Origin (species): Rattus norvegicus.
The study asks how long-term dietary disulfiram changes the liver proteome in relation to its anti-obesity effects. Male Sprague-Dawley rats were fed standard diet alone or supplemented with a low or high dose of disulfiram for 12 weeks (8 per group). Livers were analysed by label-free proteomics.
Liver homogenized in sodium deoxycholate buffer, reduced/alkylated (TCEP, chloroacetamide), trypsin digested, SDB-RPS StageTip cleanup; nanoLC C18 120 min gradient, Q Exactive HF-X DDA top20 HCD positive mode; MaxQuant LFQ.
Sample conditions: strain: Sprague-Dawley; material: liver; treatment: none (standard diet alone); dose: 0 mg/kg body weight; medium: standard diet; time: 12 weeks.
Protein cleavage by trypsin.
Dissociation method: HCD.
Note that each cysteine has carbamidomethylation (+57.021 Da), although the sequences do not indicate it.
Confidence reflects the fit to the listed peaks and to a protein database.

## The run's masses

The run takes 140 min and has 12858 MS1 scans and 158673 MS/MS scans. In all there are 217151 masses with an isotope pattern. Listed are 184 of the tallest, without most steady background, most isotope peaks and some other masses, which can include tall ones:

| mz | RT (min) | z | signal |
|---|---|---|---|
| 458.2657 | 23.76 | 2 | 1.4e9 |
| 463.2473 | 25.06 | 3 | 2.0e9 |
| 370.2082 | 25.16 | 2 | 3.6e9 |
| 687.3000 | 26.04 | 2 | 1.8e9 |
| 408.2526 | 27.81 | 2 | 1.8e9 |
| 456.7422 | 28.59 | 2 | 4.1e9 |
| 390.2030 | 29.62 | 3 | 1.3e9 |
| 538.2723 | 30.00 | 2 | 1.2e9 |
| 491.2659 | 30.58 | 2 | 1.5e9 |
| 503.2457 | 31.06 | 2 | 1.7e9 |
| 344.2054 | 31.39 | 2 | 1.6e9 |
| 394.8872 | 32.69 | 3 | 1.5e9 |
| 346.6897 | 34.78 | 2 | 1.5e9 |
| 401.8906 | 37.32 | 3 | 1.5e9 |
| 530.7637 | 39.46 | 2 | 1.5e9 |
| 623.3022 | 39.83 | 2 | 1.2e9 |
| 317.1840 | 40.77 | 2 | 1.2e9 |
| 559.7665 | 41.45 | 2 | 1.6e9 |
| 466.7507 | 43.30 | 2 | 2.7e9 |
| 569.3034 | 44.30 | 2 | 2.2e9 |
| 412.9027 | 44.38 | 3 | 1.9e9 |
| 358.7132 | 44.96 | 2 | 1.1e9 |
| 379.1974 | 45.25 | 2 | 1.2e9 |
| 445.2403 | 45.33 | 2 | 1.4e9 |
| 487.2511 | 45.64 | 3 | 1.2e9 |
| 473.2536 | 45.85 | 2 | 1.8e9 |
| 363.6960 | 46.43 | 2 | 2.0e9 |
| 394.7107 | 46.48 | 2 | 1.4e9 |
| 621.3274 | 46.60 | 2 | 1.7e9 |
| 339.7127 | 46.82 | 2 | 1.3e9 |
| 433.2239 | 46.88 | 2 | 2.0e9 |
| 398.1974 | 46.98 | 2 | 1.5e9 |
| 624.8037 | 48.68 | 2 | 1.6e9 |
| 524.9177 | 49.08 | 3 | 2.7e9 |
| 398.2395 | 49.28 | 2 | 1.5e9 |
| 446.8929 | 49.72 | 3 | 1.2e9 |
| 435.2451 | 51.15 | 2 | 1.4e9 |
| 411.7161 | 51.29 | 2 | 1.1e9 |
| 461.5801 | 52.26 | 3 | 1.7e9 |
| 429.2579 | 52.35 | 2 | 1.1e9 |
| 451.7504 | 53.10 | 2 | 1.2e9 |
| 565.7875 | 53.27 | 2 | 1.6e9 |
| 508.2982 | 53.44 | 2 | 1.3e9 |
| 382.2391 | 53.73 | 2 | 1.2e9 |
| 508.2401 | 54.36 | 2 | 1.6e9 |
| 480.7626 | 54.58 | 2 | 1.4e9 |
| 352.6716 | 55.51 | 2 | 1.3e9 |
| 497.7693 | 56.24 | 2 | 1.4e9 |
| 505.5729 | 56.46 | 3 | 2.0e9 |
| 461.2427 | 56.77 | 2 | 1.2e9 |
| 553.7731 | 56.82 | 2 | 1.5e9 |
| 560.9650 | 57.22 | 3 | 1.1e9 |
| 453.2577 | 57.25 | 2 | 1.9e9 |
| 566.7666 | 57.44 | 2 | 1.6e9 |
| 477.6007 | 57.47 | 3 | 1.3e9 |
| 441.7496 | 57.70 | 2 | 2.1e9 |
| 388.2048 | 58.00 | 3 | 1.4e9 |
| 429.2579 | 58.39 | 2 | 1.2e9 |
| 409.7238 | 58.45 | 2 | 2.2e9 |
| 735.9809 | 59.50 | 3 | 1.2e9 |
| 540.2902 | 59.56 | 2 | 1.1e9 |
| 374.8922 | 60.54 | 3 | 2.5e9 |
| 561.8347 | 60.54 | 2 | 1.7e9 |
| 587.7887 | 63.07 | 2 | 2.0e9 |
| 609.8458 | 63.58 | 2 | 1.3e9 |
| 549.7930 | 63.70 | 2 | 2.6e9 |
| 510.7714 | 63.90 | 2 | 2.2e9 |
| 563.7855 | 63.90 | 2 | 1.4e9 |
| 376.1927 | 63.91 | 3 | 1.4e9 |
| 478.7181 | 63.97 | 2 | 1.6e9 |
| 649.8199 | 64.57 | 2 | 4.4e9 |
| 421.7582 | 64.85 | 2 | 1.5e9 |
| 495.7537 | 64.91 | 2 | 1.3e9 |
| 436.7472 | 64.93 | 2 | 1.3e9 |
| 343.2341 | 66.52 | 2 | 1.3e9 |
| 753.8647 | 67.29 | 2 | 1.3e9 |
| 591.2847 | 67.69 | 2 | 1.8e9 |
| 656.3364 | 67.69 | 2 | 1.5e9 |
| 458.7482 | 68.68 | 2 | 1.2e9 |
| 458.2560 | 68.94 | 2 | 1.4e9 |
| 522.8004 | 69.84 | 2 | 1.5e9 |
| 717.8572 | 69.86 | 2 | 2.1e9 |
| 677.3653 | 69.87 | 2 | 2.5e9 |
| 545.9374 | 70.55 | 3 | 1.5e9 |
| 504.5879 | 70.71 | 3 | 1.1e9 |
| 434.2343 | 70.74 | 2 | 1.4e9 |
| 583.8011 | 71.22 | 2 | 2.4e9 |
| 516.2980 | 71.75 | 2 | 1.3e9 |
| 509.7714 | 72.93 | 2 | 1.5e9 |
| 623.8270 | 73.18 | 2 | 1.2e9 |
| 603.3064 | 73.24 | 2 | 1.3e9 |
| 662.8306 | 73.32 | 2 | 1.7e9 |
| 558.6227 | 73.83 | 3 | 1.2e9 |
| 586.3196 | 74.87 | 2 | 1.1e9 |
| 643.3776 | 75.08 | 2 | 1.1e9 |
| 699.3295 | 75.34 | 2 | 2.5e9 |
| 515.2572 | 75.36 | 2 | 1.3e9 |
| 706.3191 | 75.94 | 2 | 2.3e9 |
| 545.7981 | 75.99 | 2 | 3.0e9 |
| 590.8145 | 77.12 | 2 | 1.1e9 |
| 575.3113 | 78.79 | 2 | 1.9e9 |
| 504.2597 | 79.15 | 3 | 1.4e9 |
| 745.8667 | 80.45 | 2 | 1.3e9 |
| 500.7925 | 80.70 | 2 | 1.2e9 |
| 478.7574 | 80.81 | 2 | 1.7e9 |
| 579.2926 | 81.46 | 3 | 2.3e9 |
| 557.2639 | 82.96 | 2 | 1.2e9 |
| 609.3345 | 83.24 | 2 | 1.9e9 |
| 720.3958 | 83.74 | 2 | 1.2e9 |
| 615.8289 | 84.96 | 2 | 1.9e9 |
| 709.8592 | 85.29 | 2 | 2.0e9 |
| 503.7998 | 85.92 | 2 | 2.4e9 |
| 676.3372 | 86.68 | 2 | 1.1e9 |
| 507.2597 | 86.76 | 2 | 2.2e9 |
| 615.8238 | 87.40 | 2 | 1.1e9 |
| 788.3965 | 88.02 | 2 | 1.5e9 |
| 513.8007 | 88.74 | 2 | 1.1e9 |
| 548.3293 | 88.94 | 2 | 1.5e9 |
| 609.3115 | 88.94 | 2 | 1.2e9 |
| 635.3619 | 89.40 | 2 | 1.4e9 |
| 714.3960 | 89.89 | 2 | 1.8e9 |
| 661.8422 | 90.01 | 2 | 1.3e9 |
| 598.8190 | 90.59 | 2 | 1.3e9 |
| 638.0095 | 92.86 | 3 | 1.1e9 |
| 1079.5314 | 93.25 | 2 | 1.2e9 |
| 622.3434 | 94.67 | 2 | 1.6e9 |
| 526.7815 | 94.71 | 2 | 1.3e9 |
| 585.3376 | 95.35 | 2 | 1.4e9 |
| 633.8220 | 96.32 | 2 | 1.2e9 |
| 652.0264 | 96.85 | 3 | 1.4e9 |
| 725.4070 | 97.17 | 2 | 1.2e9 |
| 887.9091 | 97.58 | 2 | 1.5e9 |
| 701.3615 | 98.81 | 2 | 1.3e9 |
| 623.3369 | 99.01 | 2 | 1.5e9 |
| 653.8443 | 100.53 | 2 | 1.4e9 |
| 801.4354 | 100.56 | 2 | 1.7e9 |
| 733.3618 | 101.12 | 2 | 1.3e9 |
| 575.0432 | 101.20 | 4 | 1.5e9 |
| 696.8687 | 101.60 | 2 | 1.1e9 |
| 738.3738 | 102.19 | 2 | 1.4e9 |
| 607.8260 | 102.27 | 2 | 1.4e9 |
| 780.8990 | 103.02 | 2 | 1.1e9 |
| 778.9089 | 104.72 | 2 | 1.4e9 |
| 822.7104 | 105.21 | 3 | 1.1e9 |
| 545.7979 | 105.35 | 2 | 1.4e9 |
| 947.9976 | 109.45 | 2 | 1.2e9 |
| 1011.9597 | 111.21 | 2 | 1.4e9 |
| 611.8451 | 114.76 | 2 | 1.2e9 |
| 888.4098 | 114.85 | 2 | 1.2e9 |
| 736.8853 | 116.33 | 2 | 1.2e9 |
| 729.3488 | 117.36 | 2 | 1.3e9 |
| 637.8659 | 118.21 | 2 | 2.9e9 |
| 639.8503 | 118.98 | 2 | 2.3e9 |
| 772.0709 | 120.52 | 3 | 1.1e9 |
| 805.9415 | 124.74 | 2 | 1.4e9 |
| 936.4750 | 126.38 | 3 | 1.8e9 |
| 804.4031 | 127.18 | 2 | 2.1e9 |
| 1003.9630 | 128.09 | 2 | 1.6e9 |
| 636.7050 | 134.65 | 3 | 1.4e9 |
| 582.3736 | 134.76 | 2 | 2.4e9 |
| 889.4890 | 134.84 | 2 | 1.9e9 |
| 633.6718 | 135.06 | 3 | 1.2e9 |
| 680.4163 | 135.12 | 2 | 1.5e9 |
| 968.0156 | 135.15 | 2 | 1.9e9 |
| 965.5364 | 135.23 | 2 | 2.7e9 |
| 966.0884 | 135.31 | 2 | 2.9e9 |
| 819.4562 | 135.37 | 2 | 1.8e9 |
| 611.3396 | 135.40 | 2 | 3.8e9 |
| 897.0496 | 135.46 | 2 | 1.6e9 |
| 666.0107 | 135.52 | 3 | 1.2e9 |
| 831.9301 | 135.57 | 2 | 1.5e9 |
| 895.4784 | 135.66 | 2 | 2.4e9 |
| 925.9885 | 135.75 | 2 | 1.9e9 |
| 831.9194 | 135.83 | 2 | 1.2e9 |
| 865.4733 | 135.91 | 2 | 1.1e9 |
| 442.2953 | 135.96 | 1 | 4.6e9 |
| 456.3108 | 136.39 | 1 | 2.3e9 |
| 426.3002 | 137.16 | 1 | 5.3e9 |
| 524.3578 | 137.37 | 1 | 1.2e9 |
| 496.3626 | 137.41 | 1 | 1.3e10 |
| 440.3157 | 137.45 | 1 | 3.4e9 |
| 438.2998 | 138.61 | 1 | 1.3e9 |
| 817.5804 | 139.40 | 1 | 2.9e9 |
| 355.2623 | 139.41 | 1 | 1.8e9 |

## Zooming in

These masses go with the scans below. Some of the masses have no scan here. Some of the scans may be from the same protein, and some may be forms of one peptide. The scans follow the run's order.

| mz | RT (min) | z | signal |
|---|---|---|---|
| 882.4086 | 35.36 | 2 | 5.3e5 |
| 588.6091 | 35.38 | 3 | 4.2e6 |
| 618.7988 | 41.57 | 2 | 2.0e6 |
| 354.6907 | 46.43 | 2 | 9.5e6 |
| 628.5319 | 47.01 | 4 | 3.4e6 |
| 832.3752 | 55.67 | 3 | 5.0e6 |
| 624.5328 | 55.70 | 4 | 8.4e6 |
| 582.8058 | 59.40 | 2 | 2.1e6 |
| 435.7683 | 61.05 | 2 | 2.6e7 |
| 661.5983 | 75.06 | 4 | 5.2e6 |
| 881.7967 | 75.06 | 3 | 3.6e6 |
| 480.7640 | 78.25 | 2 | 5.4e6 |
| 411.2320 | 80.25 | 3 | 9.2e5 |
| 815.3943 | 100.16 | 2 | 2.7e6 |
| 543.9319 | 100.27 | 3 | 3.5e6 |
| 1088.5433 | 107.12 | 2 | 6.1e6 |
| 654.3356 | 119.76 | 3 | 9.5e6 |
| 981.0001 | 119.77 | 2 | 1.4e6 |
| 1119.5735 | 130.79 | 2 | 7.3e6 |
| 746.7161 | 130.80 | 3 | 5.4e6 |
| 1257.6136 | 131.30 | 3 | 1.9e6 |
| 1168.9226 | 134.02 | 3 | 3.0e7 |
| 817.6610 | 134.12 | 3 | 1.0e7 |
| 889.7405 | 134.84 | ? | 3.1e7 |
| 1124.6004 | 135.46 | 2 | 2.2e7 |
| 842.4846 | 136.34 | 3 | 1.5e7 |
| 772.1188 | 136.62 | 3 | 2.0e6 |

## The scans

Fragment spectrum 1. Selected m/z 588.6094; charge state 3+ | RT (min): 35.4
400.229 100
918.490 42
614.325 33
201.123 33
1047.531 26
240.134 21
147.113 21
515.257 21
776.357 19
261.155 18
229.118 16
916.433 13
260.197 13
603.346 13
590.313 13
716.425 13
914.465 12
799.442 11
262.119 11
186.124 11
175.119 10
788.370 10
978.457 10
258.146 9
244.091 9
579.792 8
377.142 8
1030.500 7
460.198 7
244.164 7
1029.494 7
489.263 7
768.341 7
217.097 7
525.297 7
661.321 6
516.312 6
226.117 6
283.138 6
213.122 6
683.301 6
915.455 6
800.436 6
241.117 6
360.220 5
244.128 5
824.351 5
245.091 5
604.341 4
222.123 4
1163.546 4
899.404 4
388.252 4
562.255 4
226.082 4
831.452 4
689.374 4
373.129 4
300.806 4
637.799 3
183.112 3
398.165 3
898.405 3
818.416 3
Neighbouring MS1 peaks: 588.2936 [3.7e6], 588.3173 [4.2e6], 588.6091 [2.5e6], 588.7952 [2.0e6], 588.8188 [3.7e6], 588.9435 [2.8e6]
Ion assignments: 147.113 [y1]; 261.155 [y2]; 360.220 [y3]; 489.263 [y4]; 590.313 [y5]; 689.374 [y6]; 818.416 [y7]; 978.457 [y8]; 768.341 [y13^2]; 229.118 [b2]; 244.128 [y2-NH3]; 637.799 [y11-H2O^2]; 824.351 [y14-NH3^2]; 201.123 [a2]
Top candidate: VENEEGKCEVTEVNK
P(correct): 0.99
Probably co-isolated: FNDGKVDPAGR (2+), giving 175.119 [y1]; 262.119 [b2]; 377.142 [b3]; 400.229 [y4]; 515.257 [y5]; 614.325 [y6]; 776.357 [b7]; 799.442 [y8]; 914.465 [y9]

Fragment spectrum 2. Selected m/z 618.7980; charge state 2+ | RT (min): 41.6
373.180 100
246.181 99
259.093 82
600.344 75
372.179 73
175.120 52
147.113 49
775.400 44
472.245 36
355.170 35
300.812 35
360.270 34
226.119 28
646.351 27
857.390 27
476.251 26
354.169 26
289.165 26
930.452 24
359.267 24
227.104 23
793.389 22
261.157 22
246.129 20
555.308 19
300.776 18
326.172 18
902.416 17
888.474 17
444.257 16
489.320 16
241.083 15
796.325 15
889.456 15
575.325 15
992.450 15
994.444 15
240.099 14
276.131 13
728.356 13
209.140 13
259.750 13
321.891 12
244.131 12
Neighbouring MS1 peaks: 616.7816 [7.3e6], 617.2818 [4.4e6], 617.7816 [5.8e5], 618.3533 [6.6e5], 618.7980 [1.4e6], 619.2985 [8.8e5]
Ion assignments: 147.113 [y1]; 261.157 [y2]; 476.251 [y4]; 575.325 [y5]; 646.351 [y6]; 775.400 [y7]; 888.474 [y8]; 244.131 [y2-NH3]
Top candidate: TSCIEAVSQNK
P(correct): 0.99

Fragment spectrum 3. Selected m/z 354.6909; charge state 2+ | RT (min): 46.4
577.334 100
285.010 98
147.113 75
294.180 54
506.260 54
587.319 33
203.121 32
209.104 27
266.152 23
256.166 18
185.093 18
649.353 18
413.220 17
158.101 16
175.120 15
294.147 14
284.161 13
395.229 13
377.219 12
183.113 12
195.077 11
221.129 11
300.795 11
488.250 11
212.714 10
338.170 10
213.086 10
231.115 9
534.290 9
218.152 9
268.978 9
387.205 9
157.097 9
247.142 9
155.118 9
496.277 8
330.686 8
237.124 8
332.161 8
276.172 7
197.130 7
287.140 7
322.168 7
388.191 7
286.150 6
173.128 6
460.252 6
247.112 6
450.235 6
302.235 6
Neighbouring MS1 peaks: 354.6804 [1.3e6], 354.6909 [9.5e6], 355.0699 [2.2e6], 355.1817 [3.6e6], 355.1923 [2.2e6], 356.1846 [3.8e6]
Ion assignments: none made
Top candidate: not identified

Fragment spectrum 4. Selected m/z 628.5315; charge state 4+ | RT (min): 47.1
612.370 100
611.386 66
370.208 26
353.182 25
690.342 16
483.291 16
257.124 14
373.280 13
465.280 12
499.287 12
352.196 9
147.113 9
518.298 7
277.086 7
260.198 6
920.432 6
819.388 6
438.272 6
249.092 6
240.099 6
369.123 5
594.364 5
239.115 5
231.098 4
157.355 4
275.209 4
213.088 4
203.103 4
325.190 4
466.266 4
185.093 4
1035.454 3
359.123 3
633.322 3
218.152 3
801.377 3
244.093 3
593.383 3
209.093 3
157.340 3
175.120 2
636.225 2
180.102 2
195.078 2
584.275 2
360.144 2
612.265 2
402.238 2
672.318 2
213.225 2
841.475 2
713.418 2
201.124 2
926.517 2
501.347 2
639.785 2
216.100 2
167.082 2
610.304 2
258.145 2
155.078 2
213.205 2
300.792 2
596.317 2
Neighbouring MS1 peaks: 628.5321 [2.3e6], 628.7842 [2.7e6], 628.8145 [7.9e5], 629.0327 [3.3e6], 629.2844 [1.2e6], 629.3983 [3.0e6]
Ion assignments: 147.113 [y1]; 275.209 [y2]; 518.298 [y5]; 633.322 [y6]; 690.342 [y7]; 819.388 [y8]; 920.432 [y9]; 1035.454 [y10]; 639.785 [y12^2]; 277.086 [b2]; 636.225 [b5]; 801.377 [y8-H2O]; 213.088 [b2-CH4SO]; 249.092 [a2]
Top candidate: M(ox)ETEEVKEQINEDTEGDGGEKK
P(correct): 0.99

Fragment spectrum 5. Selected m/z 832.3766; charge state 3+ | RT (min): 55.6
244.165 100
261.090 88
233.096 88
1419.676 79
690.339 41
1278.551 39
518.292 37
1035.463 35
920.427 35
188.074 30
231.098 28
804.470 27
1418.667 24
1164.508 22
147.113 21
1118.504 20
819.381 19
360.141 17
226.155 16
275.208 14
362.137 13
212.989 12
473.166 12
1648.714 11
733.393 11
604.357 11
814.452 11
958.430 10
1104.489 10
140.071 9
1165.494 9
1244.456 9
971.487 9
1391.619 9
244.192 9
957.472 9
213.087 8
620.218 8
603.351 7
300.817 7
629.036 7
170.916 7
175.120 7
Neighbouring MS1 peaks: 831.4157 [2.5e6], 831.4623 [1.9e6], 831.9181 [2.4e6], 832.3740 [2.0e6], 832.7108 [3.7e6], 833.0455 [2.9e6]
Against scan 4, the neutral mass is about 15.99 Da lighter. The peaks in common include scan 4's y1, y2, y5, y7, y8, y9 and y10. Moved by the same mass: scan 4's b2 to 261.090.
Ion assignments: 147.113 [y1]; 275.208 [y2]; 518.292 [y5]; 690.339 [y7]; 819.381 [y8]; 920.427 [y9]; 1035.463 [y10]; 1164.508 [y11]; 1278.551 [y12]; 1391.619 [y13]; 1648.714 [y15]; 261.090 [b2]; 362.137 [b3]; 620.218 [b5]; 1104.489 [b9]; 473.166 [b4-H2O]; 958.430 [b8-H2O]; 233.096 [a2]; 213.087 [ET-H2O internal]; 231.098 [ET internal]; 360.141 [ETE internal]
Top candidate: METEEVKEQINEDTEGDGGEKK
P(correct): 0.99

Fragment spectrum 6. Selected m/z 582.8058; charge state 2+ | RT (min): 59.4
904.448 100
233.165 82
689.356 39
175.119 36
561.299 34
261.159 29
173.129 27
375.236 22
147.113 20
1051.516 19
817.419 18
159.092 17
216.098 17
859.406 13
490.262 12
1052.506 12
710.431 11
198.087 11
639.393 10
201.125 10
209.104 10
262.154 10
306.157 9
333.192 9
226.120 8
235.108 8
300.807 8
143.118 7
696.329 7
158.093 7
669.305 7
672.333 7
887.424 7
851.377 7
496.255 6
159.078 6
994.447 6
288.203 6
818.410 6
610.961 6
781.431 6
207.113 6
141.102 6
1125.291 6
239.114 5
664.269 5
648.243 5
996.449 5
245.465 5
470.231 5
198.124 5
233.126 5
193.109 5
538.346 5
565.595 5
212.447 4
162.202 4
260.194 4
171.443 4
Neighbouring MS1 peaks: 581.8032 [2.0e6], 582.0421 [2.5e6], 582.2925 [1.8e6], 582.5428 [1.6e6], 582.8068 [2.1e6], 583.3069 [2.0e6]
Ion assignments: 175.119 [y1]; 262.154 [y2]; 375.236 [y3]; 490.262 [y4]; 561.299 [y5]; 689.356 [y6]; 817.419 [y7]; 904.448 [y8]; 1051.516 [y9]; 261.159 [b2]; 158.093 [y1-NH3]; 672.333 [y6-NH3]; 887.424 [y8-NH3]; 233.165 [a2]; 173.129 [LS-CO internal]; 198.087 [SQ-H2O internal]; 201.125 [LS internal]; 207.113 [FS-CO internal]; 216.098 [SQ internal]; 235.108 [FS internal]
Top candidate: IFSQQADLSR
P(correct): 0.99

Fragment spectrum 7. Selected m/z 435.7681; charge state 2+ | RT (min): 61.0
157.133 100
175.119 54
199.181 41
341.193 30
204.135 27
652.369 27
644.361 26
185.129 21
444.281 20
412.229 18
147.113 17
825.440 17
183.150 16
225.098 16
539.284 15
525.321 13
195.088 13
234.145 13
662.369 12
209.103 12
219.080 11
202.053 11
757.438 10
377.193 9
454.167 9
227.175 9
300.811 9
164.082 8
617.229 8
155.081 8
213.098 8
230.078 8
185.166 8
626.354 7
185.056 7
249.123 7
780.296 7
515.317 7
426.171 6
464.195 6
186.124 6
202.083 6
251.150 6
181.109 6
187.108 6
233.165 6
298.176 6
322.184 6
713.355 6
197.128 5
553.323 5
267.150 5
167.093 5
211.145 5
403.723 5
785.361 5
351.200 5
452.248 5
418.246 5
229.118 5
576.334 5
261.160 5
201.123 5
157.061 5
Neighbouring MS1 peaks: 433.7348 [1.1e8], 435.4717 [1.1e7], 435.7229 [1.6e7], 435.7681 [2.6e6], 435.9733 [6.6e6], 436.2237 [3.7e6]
Ion assignments: 147.113 [y1]; 234.145 [y2]; 444.281 [y4]; 515.317 [y5]; 644.361 [y6]; 757.438 [y7]; 227.175 [b2]; 626.354 [y6-H2O]; 199.181 [a2]
Top candidate: IIEAPISK
P(correct): 0.99
Probably co-isolated: AM(ox)LSTGFK (2+), giving 219.080 [b2]; 351.200 [y3]; 452.248 [y4]; 539.284 [y5]; 652.369 [y6]

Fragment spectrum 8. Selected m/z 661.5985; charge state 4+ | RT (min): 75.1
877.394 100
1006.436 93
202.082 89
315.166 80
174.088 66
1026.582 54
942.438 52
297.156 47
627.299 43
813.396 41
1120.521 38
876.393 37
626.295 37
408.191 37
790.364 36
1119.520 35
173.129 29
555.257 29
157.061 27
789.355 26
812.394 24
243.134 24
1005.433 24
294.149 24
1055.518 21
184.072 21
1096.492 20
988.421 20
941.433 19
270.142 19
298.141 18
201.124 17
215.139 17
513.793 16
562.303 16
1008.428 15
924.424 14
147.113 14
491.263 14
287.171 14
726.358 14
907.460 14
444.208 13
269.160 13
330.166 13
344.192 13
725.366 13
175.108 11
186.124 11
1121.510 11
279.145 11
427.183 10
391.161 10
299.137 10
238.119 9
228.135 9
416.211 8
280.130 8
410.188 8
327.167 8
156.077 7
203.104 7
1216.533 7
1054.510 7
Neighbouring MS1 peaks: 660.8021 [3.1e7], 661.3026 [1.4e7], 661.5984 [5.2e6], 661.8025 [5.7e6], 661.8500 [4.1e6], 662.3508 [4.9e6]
Ion assignments: 147.113 [y1]; 173.129 [y3^2]; 1026.582 [y9]; 513.793 [y9^2]; 203.104 [b2]; 416.211 [b4]; 299.137 [b3-H2O]; 627.299 [b6-NH3]; 175.108 [a2]
Top candidate: TTNVVEESKDAGATTIPETKPEVVK
P(correct): 0.60
Probably co-isolated: NSLESYAFNM(ox)K (2+), giving 202.082 [b2]; 294.149 [y2]; 315.166 [b3]; 408.191 [y3]; 444.208 [b4]; 555.257 [y4]; 626.295 [y5]; 789.355 [y6]; 876.393 [y7]; 1005.433 [y8]

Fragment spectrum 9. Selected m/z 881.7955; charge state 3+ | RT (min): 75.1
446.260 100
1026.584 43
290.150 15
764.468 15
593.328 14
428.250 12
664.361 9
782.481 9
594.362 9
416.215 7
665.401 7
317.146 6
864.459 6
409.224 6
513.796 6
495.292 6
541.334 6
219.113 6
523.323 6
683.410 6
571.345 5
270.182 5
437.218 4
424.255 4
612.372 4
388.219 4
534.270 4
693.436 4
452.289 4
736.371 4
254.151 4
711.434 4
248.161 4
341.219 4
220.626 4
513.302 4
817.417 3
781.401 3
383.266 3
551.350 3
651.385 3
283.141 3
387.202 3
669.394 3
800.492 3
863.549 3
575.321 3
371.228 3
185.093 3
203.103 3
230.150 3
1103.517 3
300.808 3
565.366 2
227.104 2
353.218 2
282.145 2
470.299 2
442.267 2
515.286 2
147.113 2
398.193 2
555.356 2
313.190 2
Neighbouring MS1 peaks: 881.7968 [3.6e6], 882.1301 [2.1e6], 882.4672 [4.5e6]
Ion assignments: 147.113 [y1]; 571.345 [y5]; 800.492 [y7]; 1026.584 [y9]; 513.796 [y9^2]; 203.103 [b2]; 317.146 [b3]; 416.215 [b4]; 515.286 [b5]; 1103.517 [b10]; 341.219 [y6-H2O^2]; 782.481 [y7-H2O]; 185.093 [b2-H2O]; 388.219 [a4]; 313.190 [NVV internal]
Top candidate: TTNVVEESKDAGATTIPETKPEVVK
P(correct): 0.90

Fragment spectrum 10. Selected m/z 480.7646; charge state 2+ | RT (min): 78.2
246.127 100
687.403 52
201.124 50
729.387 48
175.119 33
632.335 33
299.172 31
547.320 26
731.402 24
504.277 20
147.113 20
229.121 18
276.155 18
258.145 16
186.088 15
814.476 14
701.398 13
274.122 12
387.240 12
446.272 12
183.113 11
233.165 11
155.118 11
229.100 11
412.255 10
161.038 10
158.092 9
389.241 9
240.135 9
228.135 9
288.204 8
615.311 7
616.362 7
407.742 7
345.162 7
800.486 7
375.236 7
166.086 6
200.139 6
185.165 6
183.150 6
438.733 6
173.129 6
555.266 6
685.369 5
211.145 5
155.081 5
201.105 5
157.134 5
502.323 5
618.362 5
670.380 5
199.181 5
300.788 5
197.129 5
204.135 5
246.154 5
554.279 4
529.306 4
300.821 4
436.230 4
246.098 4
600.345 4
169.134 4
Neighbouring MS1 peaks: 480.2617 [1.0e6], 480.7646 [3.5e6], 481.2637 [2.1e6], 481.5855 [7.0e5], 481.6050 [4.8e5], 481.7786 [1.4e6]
Ion assignments: 147.113 [y1]; 276.155 [y2]; 389.241 [y3]; 502.323 [y4]; 616.362 [y5]; 687.403 [y6]; 800.486 [y7]; 274.122 [b2]; 345.162 [b3]; 685.369 [b6]; 258.145 [y2-H2O]; 670.380 [y6-NH3]; 554.279 [b5-H2O]; 246.127 [a2]; 299.172 [LAN internal]; 412.255 [LANL internal]
Top candidate: CLANLIEK
P(correct): 0.99

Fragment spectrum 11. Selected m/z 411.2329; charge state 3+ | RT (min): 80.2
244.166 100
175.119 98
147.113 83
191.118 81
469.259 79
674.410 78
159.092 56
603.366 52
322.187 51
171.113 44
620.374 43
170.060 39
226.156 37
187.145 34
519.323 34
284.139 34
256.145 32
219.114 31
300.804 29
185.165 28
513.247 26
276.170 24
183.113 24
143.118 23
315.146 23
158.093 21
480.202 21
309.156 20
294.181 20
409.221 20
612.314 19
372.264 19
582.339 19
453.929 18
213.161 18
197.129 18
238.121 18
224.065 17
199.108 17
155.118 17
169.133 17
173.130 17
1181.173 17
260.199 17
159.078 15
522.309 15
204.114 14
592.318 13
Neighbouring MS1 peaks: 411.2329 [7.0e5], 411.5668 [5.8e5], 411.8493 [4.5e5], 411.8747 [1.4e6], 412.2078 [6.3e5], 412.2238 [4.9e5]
Ion assignments: 147.113 [y1]; 244.166 [y2]; 372.264 [y3]; 620.374 [y5]; 199.108 [b2]; 513.247 [b4]; 612.314 [b5]; 226.156 [y2-H2O]; 171.113 [a2]; 159.092 [W immonium]
Top candidate: TPWQVTFKPK
P(correct): 0.99

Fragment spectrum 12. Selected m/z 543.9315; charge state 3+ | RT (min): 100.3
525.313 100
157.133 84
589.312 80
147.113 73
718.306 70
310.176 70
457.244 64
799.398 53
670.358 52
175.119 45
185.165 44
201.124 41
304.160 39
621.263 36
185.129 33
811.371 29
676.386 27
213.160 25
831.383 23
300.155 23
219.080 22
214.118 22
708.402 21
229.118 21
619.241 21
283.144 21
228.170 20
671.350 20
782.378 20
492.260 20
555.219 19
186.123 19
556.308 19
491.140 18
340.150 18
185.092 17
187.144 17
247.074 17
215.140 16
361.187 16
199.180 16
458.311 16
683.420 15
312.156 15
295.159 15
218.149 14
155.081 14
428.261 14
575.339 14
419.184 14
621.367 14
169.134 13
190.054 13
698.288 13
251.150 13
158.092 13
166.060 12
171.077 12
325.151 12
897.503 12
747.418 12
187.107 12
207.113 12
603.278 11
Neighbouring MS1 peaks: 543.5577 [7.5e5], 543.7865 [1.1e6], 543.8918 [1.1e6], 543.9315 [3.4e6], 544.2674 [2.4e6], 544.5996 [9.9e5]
Ion assignments: 147.113 [y1]; 310.176 [y2]; 457.244 [y3]; 556.308 [y4]; 670.358 [y5]; 799.398 [y6]; 228.170 [b2]; 603.278 [b5]; 718.306 [b6]; 782.378 [y6-NH3]; 361.187 [NVF internal]; 491.140 [DMED internal]
Top candidate: VKDMEDLENVFYK
P(correct): 0.99

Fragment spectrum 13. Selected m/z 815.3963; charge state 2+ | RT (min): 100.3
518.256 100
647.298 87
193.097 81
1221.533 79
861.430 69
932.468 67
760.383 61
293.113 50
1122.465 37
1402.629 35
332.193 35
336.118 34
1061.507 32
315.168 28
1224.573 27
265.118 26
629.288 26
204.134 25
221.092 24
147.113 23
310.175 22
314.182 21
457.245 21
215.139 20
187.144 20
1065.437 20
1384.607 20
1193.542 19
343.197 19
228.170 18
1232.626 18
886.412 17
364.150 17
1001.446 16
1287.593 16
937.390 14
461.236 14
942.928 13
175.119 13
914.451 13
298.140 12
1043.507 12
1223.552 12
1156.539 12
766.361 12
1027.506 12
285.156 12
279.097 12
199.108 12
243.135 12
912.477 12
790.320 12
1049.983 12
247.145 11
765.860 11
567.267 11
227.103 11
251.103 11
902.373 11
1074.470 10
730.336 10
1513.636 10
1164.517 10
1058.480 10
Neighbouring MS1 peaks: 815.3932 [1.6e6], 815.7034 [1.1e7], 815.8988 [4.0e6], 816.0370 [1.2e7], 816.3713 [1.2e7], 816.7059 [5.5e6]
Same neutral mass as scan 12, at another charge and at about the same time. The peaks in common include scan 12's b2, y1, y2 and y3.
Ion assignments: 147.113 [y1]; 310.175 [y2]; 457.245 [y3]; 912.477 [y7]; 1027.506 [y8]; 1156.539 [y9]; 1287.593 [y10]; 1402.629 [y11]; 765.860 [y12^2]; 228.170 [b2]; 343.197 [b3]; 1074.470 [b9]; 1384.607 [y11-H2O]; 766.361 [y12^2 isotope]
Top candidate: VKDMEDLENVFYK
P(correct): 0.90
Probably co-isolated: GYDYGPHFQGVYEATLEGEQGK (3+), giving 204.134 [y2]; 221.092 [b2]; 332.193 [y3]; 336.118 [b3]; 461.236 [y4]; 518.256 [y5]; 647.298 [y6]; 760.383 [y7]; 861.430 [y8]; 932.468 [y9]; 1061.507 [y10]; 1065.437 [b9]; 1122.465 [b10]; 1221.533 [b11]; 1224.573 [y11]; 1513.636 [b13]

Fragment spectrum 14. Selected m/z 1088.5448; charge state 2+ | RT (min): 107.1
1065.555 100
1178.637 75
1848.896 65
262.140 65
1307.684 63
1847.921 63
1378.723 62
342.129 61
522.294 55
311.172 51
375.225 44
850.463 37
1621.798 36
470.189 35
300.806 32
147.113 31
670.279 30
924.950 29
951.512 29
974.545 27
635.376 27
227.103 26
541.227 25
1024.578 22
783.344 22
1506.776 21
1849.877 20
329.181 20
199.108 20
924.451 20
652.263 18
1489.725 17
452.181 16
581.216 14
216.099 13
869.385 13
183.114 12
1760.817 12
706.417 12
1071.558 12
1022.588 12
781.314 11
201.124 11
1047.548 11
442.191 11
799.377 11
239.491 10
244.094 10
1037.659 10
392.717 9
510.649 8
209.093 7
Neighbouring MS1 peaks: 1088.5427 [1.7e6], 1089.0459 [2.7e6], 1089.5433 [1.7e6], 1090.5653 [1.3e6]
Ion assignments: 147.113 [y1]; 262.140 [y2]; 375.225 [y3]; 522.294 [y4]; 635.376 [y5]; 706.417 [y6]; 850.463 [y8]; 951.512 [y9]; 1065.555 [y10]; 1178.637 [y11]; 1307.684 [y12]; 1378.723 [y13]; 1506.776 [y14]; 1621.798 [y15]; 1847.921 [y17]; 924.451 [y17^2]; 201.124 [b2]; 329.181 [b3]; 869.385 [b8]; 1047.548 [y10-H2O]; 1489.725 [y14-NH3]; 183.114 [b2-H2O]; 311.172 [b3-H2O]; 199.108 [PE-CO internal]; 209.093 [PE-H2O internal]; 216.099 [SQ internal]; 227.103 [PE internal]; 244.094 [DQ internal]; 342.129 [PED internal]; 442.191 [SQPE internal]; 470.189 [QPED internal]; 541.227 [PEDQA internal]; 924.950 [y17^2 isotope]
Top candidate: LSQPEDQAEINTGSALFIDK
P(correct): 0.99

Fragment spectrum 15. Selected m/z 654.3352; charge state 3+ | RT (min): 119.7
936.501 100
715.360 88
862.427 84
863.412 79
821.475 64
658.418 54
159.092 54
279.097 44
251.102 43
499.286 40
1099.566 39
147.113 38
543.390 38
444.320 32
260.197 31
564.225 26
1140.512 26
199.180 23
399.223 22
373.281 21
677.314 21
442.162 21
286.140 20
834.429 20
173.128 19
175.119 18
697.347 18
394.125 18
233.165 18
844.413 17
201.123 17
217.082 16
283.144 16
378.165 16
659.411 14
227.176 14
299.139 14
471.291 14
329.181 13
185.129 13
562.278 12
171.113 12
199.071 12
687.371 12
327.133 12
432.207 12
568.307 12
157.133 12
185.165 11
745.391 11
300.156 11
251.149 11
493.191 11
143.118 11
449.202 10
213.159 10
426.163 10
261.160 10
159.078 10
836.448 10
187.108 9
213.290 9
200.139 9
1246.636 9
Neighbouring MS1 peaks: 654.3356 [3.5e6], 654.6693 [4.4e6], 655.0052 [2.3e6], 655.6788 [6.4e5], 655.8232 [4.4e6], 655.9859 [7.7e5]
Ion assignments: 147.113 [y1]; 260.197 [y2]; 373.281 [y3]; 444.320 [y4]; 543.390 [y5]; 658.418 [y6]; 821.475 [y7]; 936.501 [y8]; 1099.566 [y9]; 1246.636 [y10]; 200.139 [b2]; 329.181 [b3]; 499.286 [b5]; 715.360 [b7]; 862.427 [b8]; 1140.512 [b10]; 568.307 [b6-H2O]; 697.347 [b7-H2O]; 844.413 [b8-H2O]; 471.291 [a5]; 834.429 [a8]; 143.118 [GI-CO internal]; 157.133 [AL-CO internal]; 171.113 [GI internal]; 173.128 [IS-CO internal]; 185.129 [AL internal]; 199.071 [SE-H2O internal]; 199.180 [LI-CO internal]; 201.123 [IS internal]; 217.082 [SE internal]; 227.176 [LI internal]; 251.102 [YD-CO internal]; 279.097 [YD internal]; 286.140 [DVA internal]; 300.156 [EGI internal]; 378.165 [YDV internal]; 394.125 [DYD internal]; 399.223 [DVAL internal]; 426.163 [FYD internal]; 442.162 [YDY internal]; 449.202 [YDVA internal]; 493.191 [DYDV internal]
Top candidate: KAEGISEFYDYDVALIK
P(correct): 0.99

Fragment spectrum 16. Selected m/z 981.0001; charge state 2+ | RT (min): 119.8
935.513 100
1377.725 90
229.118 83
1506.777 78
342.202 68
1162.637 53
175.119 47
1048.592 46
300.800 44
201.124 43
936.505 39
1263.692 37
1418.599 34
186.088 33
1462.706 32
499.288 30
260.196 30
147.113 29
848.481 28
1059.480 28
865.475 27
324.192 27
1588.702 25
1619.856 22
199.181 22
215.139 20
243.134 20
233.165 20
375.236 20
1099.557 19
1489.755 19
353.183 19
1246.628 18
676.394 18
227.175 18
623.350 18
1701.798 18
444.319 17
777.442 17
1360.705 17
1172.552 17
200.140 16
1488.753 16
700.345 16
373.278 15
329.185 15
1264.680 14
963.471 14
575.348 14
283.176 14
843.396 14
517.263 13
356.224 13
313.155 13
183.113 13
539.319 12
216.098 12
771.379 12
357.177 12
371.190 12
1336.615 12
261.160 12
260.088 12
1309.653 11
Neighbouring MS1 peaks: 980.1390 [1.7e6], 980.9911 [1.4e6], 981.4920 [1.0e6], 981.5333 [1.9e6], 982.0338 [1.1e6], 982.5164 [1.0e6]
The same neutral mass as scan 15, in a different charge state and at about the same time. Shared peaks include scan 15's b5, y1, y2, y3, y4, y8, y9 and y10.
Ion assignments: 147.113 [y1]; 260.196 [y2]; 373.278 [y3]; 444.319 [y4]; 936.505 [y8]; 1099.557 [y9]; 1246.628 [y10]; 1462.706 [y12]; 200.140 [b2]; 329.185 [b3]; 499.288 [b5]; 1418.599 [b12]; 1588.702 [b14]; 1701.798 [b15]; 183.113 [b2-NH3]; 371.190 [AEGI internal]
Top candidate: KAEGISEFYDYDVALIK
P(correct): 0.99

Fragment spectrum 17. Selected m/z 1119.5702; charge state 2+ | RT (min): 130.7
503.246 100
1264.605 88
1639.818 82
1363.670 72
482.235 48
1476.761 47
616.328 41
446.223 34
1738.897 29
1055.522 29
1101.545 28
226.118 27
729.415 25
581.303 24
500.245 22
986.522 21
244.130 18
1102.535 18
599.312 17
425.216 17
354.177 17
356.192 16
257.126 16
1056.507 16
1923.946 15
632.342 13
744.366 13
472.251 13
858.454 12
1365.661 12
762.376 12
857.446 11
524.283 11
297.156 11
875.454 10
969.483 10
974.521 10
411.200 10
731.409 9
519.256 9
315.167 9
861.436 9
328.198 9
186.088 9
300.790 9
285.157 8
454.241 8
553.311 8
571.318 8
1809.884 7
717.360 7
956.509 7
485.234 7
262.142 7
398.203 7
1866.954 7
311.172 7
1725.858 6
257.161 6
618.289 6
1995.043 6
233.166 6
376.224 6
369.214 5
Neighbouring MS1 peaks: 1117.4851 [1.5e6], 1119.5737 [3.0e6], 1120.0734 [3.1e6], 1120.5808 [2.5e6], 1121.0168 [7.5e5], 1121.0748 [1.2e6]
Ion assignments: 262.142 [y2]; 446.223 [y4]; 503.246 [y5]; 616.328 [y6]; 729.415 [y7]; 858.454 [y8]; 986.522 [y9]; 1101.545 [y10]; 1264.605 [y11]; 1363.670 [y12]; 1476.761 [y13]; 1639.818 [y14]; 1738.897 [y15]; 1866.954 [y17]; 1923.946 [y18]; 244.130 [b3]; 315.167 [b4]; 500.245 [b7]; 599.312 [b8]; 762.376 [b9]; 875.454 [b10]; 974.521 [b11]; 485.234 [y5-H2O]; 969.483 [y9-NH3]; 861.436 [y15-NH3^2]; 226.118 [b3-H2O]; 297.156 [b4-H2O]; 354.177 [b5-H2O]; 411.200 [b6-H2O]; 482.235 [b7-H2O]; 581.303 [b8-H2O]; 744.366 [b9-H2O]; 857.446 [b10-H2O]; 956.509 [b11-H2O]; 472.251 [a7]; 571.318 [a8]; 186.088 [AGG internal]; 257.126 [AGGA internal]; 285.157 [VAGG internal]; 376.224 [VYL internal]
Top candidate: GSVAGGAVYLVYDQELLGPSDK
P(correct): 0.99

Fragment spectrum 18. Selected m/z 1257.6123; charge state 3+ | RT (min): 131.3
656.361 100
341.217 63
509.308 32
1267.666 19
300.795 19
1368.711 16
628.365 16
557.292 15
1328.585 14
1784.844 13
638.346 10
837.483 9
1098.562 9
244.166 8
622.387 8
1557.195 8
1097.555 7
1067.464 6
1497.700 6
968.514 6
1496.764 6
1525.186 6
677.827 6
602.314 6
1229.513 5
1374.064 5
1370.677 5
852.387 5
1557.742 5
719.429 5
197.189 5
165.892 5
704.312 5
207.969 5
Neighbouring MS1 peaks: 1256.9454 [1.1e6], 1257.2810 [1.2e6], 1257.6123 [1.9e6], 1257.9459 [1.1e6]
Ion assignments: 244.166 [y2]; 341.217 [y3]; 509.308 [y5]; 622.387 [y6]; 837.483 [y8]; 968.514 [y9]; 1097.555 [y10]; 1267.666 [y12]; 1368.711 [y13]; 1496.764 [y14]; 1784.844 [y16]; 557.292 [b5]; 656.361 [b6]; 638.346 [b6-H2O]; 628.365 [a6]; 1098.562 [y10 isotope]
Top candidate: KAEEVVPPAM(ox)YQFSQYVCQQTGLEMSQLPAPPK with an M+3 precursor
P(correct): 0.80

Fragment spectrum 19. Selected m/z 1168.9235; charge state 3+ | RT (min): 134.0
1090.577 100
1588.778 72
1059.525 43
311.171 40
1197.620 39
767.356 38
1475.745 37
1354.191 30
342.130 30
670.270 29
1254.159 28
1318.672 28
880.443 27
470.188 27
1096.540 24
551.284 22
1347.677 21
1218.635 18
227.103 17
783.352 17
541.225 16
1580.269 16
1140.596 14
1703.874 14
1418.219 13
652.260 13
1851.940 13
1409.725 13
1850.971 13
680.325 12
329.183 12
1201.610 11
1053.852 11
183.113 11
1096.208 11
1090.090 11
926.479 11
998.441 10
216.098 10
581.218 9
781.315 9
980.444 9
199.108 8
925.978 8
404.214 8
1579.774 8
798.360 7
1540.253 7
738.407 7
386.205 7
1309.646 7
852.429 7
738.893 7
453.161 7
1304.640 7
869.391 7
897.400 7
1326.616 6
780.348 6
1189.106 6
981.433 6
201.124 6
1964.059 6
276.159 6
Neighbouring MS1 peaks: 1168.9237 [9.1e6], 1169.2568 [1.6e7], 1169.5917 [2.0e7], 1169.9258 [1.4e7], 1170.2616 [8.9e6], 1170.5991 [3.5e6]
Compared with scan 14, this peptide measures about 1328.67 Da heavier. The peaks in common include scan 14's b2, b3 and b8. Moved by the same mass, divided by the ion's charge: scan 14's y3 to 1703.874 (y14 here), y4 to 1850.971 (y15 here), y5 to 1964.059 (y16 here), y17^2 to 1588.778 (y28^2 here).
Ion assignments: 276.159 [y2]; 404.214 [y3]; 551.284 [y4]; 680.325 [y5]; 767.356 [y6]; 880.443 [y7]; 1090.577 [y9]; 1218.635 [y10]; 1347.677 [y11]; 1703.874 [y14]; 852.429 [y14^2]; 1850.971 [y15]; 925.978 [y15^2]; 1964.059 [y16]; 1140.596 [y20^2]; 1197.620 [y21^2]; 1254.159 [y22^2]; 1318.672 [y23^2]; 1354.191 [y24^2]; 1418.219 [y25^2]; 1475.745 [y26^2]; 1540.253 [y27^2]; 1588.778 [y28^2]; 1059.525 [y28^3]; 201.124 [b2]; 329.183 [b3]; 798.360 [b7]; 869.391 [b8]; 998.441 [b9]; 1326.616 [b12]; 386.205 [y3-H2O]; 1201.610 [y10-NH3]; 1189.106 [y21-NH3^2]; 1309.646 [y23-H2O^2]; 1409.725 [y25-NH3^2]; 1579.774 [y28-H2O^2]; 1580.269 [y28-NH3^2]; 183.113 [b2-H2O]; 311.171 [b3-H2O]; 780.348 [b7-H2O]; 980.444 [b9-H2O]; 981.433 [b9-NH3]; 1304.640 [b24-NH3^2]; 199.108 [PE-CO internal]; 216.098 [SQ internal]; 227.103 [PE internal]; 342.130 [PED internal]; 470.188 [QPED internal]; 541.225 [PEDQA internal]; 670.270 [PEDQAE internal]; 926.479 [y15^2 isotope]
Top candidate: LSQPEDQAEINTGSALFIDKEQPILSEFQEK
P(correct): 0.99

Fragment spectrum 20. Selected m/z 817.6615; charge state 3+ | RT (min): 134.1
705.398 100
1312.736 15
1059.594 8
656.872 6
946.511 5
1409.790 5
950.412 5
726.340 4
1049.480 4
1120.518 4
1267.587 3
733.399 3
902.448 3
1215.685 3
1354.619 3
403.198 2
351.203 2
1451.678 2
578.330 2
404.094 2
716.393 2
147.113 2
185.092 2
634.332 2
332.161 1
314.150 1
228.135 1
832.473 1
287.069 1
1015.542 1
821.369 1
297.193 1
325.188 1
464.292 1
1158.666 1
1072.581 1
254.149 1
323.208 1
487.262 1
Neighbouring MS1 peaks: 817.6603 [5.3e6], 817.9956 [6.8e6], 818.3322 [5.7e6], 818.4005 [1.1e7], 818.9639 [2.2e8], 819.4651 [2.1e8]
Ion assignments: none made
Top candidate: unidentified

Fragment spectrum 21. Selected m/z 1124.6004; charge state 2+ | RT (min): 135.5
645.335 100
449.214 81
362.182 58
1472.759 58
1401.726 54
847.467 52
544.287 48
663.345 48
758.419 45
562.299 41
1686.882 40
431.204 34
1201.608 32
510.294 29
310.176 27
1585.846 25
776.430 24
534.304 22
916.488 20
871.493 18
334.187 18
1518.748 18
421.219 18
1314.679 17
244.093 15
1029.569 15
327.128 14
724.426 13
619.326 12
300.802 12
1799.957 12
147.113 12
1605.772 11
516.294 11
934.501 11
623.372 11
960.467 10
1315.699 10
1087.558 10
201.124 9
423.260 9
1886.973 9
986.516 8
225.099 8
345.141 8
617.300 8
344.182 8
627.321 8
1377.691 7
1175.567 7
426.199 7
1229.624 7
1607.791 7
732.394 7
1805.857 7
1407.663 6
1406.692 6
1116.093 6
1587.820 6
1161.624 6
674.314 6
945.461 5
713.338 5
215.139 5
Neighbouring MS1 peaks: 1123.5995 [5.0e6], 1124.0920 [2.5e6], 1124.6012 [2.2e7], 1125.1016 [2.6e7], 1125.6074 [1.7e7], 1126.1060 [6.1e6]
Ion assignments: 147.113 [y1]; 310.176 [y2]; 423.260 [y3]; 510.294 [y4]; 623.372 [y5]; 724.426 [y6]; 871.493 [y7]; 986.516 [y8]; 1087.558 [y9]; 1201.608 [y10]; 1401.726 [y12]; 1472.759 [y13]; 1585.846 [y14]; 1686.882 [y15]; 362.182 [b3]; 449.214 [b4]; 562.299 [b5]; 663.345 [b6]; 776.430 [b7]; 847.467 [b8]; 934.501 [b9]; 1161.624 [b11]; 1377.691 [b13]; 431.204 [b4-H2O]; 544.287 [b5-H2O]; 645.335 [b6-H2O]; 758.419 [b7-H2O]; 916.488 [b9-H2O]; 1029.569 [b10-H2O]; 1607.791 [b15-H2O]; 334.187 [a3]; 421.219 [a4]; 534.304 [a5]; 201.124 [SL internal]; 215.139 [LT internal]; 225.099 [HS internal]
Top candidate: (pyro)-QLHSLTLASINTDFTLSLYK
P(correct): 0.99

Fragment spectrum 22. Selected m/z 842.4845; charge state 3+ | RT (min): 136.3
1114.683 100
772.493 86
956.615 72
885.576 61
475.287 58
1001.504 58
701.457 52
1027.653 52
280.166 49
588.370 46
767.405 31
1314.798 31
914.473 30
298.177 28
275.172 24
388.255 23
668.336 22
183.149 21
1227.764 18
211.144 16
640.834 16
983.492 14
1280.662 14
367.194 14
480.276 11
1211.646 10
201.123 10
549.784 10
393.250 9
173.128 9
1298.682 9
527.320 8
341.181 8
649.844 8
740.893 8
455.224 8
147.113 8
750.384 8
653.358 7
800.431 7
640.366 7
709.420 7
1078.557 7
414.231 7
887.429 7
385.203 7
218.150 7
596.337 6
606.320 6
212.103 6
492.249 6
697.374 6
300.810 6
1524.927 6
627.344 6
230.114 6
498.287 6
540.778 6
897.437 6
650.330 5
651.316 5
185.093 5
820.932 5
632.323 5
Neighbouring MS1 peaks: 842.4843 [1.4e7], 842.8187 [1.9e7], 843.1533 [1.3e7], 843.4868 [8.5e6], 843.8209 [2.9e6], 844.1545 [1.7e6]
Ion assignments: 147.113 [y1]; 218.150 [y2]; 275.172 [y3]; 388.255 [y4]; 475.287 [y5]; 588.370 [y6]; 701.457 [y7]; 772.493 [y8]; 885.576 [y9]; 956.615 [y10]; 1027.653 [y11]; 1114.683 [y12]; 1227.764 [y13]; 1314.798 [y14]; 1524.927 [y16]; 212.103 [b2]; 455.224 [b4]; 668.336 [b6]; 767.405 [b7]; 914.473 [b8]; 1001.504 [b9]; 549.784 [b10^2]; 1211.646 [b11]; 606.320 [b11^2]; 1298.682 [b12]; 649.844 [b12^2]; 820.932 [b16^2]; 201.123 [y2-NH3]; 650.330 [b6-H2O]; 651.316 [b6-NH3]; 750.384 [b7-NH3]; 897.437 [b8-NH3]; 983.492 [b9-H2O]; 492.249 [b9-H2O^2]; 540.778 [b10-H2O^2]; 1280.662 [b12-H2O]; 640.834 [b12-H2O^2]; 697.374 [b13-H2O^2]; 740.893 [b14-H2O^2]; 183.149 [PL-CO internal]; 185.093 [SP internal]; 211.144 [PL internal]; 230.114 [SAA internal]; 280.166 [SPL-H2O internal]; 298.177 [SPL internal]; 341.181 [PDK internal]; 653.358 [PDKNVV internal]
Top candidate: NPDKNVVFSPLSISAALAILSLGAK
P(correct): 0.99

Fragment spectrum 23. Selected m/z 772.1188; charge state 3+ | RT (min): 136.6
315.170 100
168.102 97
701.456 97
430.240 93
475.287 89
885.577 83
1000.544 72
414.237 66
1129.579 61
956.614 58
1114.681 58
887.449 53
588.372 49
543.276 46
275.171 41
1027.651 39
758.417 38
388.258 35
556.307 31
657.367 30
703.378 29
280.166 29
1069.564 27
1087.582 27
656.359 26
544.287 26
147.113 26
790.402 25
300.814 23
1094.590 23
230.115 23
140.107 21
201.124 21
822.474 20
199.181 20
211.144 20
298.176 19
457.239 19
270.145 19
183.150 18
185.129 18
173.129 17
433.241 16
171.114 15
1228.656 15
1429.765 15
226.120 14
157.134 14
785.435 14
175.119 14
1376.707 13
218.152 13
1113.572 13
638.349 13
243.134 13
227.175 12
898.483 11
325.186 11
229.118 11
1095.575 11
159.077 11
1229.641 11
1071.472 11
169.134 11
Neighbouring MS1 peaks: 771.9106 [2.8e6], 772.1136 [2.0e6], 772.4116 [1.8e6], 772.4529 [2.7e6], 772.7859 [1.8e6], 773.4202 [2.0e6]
Relative to scan 22, the neutral mass is about 211.10 Da lighter. Recurring here: scan 22's y4, y5, y6, y7, y9, y10, y11 and y12. Moved by the same mass: scan 22's b6 to 457.239 (b4 here), b7 to 556.307 (b5 here), b8 to 703.378 (b6 here), b9 to 790.402 (b7 here), b11 to 1000.544 (b9 here).
Ion assignments: 147.113 [y1]; 218.152 [y2]; 275.171 [y3]; 388.258 [y4]; 475.287 [y5]; 588.372 [y6]; 701.456 [y7]; 885.577 [y9]; 956.614 [y10]; 1027.651 [y11]; 1114.681 [y12]; 457.239 [b4]; 556.307 [b5]; 703.378 [b6]; 790.402 [b7]; 1000.544 [b9]; 1087.582 [b10]; 544.287 [b10^2]; 1429.765 [b14]; 201.124 [y2-NH3]; 226.120 [b2-H2O]; 270.145 [b5-NH3^2]; 1069.564 [b10-H2O]; 157.134 [AL-CO internal]; 159.077 [SA internal]; 171.114 [LG internal]; 183.150 [PL-CO internal]; 185.129 [AL internal]; 199.181 [IL-CO internal]; 211.144 [PL internal]; 227.175 [IL internal]; 230.115 [SAA internal]; 280.166 [SPL-H2O internal]; 298.176 [SPL internal]; 433.241 [VVFS internal]
Top candidate: DKNVVFSPLSISAALAILSLGAK
P(correct): 0.99

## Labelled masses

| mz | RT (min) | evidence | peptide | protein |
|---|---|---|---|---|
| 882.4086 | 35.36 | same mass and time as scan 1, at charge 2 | VENEEGKCEVTEVNK | Ahsa1 |
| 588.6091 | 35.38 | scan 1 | VENEEGKCEVTEVNK | Ahsa1 |
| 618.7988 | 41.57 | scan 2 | TSCIEAVSQNK | Complement C2 (Q7TP05) |
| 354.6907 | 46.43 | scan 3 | unknown | - |
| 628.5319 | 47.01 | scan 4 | M(ox)ETEEVKEQINEDTEGDGGEKK | Hmgn5 |
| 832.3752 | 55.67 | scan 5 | METEEVKEQINEDTEGDGGEKK | Hmgn5 |
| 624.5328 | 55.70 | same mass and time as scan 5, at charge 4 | METEEVKEQINEDTEGDGGEKK | Hmgn5 |
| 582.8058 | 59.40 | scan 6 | IFSQQADLSR | Serpina3k |
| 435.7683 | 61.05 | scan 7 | IIEAPISK | Hmgn5 |
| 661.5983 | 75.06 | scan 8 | TTNVVEESKDAGATTIPETKPEVVK (uncertain) | Hmgn5, if the peptide is right |
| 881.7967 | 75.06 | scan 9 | TTNVVEESKDAGATTIPETKPEVVK | Hmgn5 |
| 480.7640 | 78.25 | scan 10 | CLANLIEK | Complement C2 (Q7TP05) |
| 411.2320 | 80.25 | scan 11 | TPWQVTFKPK | Complement C2 (Q7TP05) |
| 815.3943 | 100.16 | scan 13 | VKDMEDLENVFYK | Complement C2 (Q7TP05) |
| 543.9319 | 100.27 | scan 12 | VKDMEDLENVFYK | Complement C2 (Q7TP05) |
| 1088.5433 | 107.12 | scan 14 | LSQPEDQAEINTGSALFIDK | Serpina3k |
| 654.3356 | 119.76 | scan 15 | KAEGISEFYDYDVALIK | Complement C2 (Q7TP05) |
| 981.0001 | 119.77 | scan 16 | KAEGISEFYDYDVALIK | Complement C2 (Q7TP05) |
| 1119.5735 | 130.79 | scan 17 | GSVAGGAVYLVYDQELLGPSDK | Micos13 |
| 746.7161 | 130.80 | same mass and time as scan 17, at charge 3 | GSVAGGAVYLVYDQELLGPSDK | Micos13 |
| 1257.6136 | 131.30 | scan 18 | KAEEVVPPAM(ox)YQFSQYVCQQTGLEMSQLPAPPK with an M+3 precursor (uncertain) | Micos13, if the peptide is right |
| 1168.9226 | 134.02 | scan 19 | LSQPEDQAEINTGSALFIDKEQPILSEFQEK | Serpina3k |
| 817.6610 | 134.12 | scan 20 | unknown | - |
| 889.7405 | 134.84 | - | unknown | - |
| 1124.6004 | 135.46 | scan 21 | (pyro)-QLHSLTLASINTDFTLSLYK | Serpina3k |
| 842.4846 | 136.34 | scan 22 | NPDKNVVFSPLSISAALAILSLGAK | Serpina3k |
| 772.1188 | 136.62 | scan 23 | DKNVVFSPLSISAALAILSLGAK | Serpina3k |

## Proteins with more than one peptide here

- Scans 2, 10, 11, 12, 13, 15 and 16: 5 peptides of Complement C2 (Q7TP05). These scans cover residues 248-257, 408-418, 644-651, 807-819 and 917-933 of its 1116 residues.
- Scans 4, 5, 7 and 9: 3 peptides of High mobility group nucleosome-binding domain-containing protein 5 (Hmgn5, B4F777). These scans cover residues 45-69 and 84-113 of its 429 residues. Scan 8 may belong here too.
- Scans 6, 14, 19, 21, 22 and 23: 6 peptides of Serine protease inhibitor A3K (Serpina3k, P05545). These scans cover residues 39-58, 64-88, 122-152 and 332-341 of its 416 residues.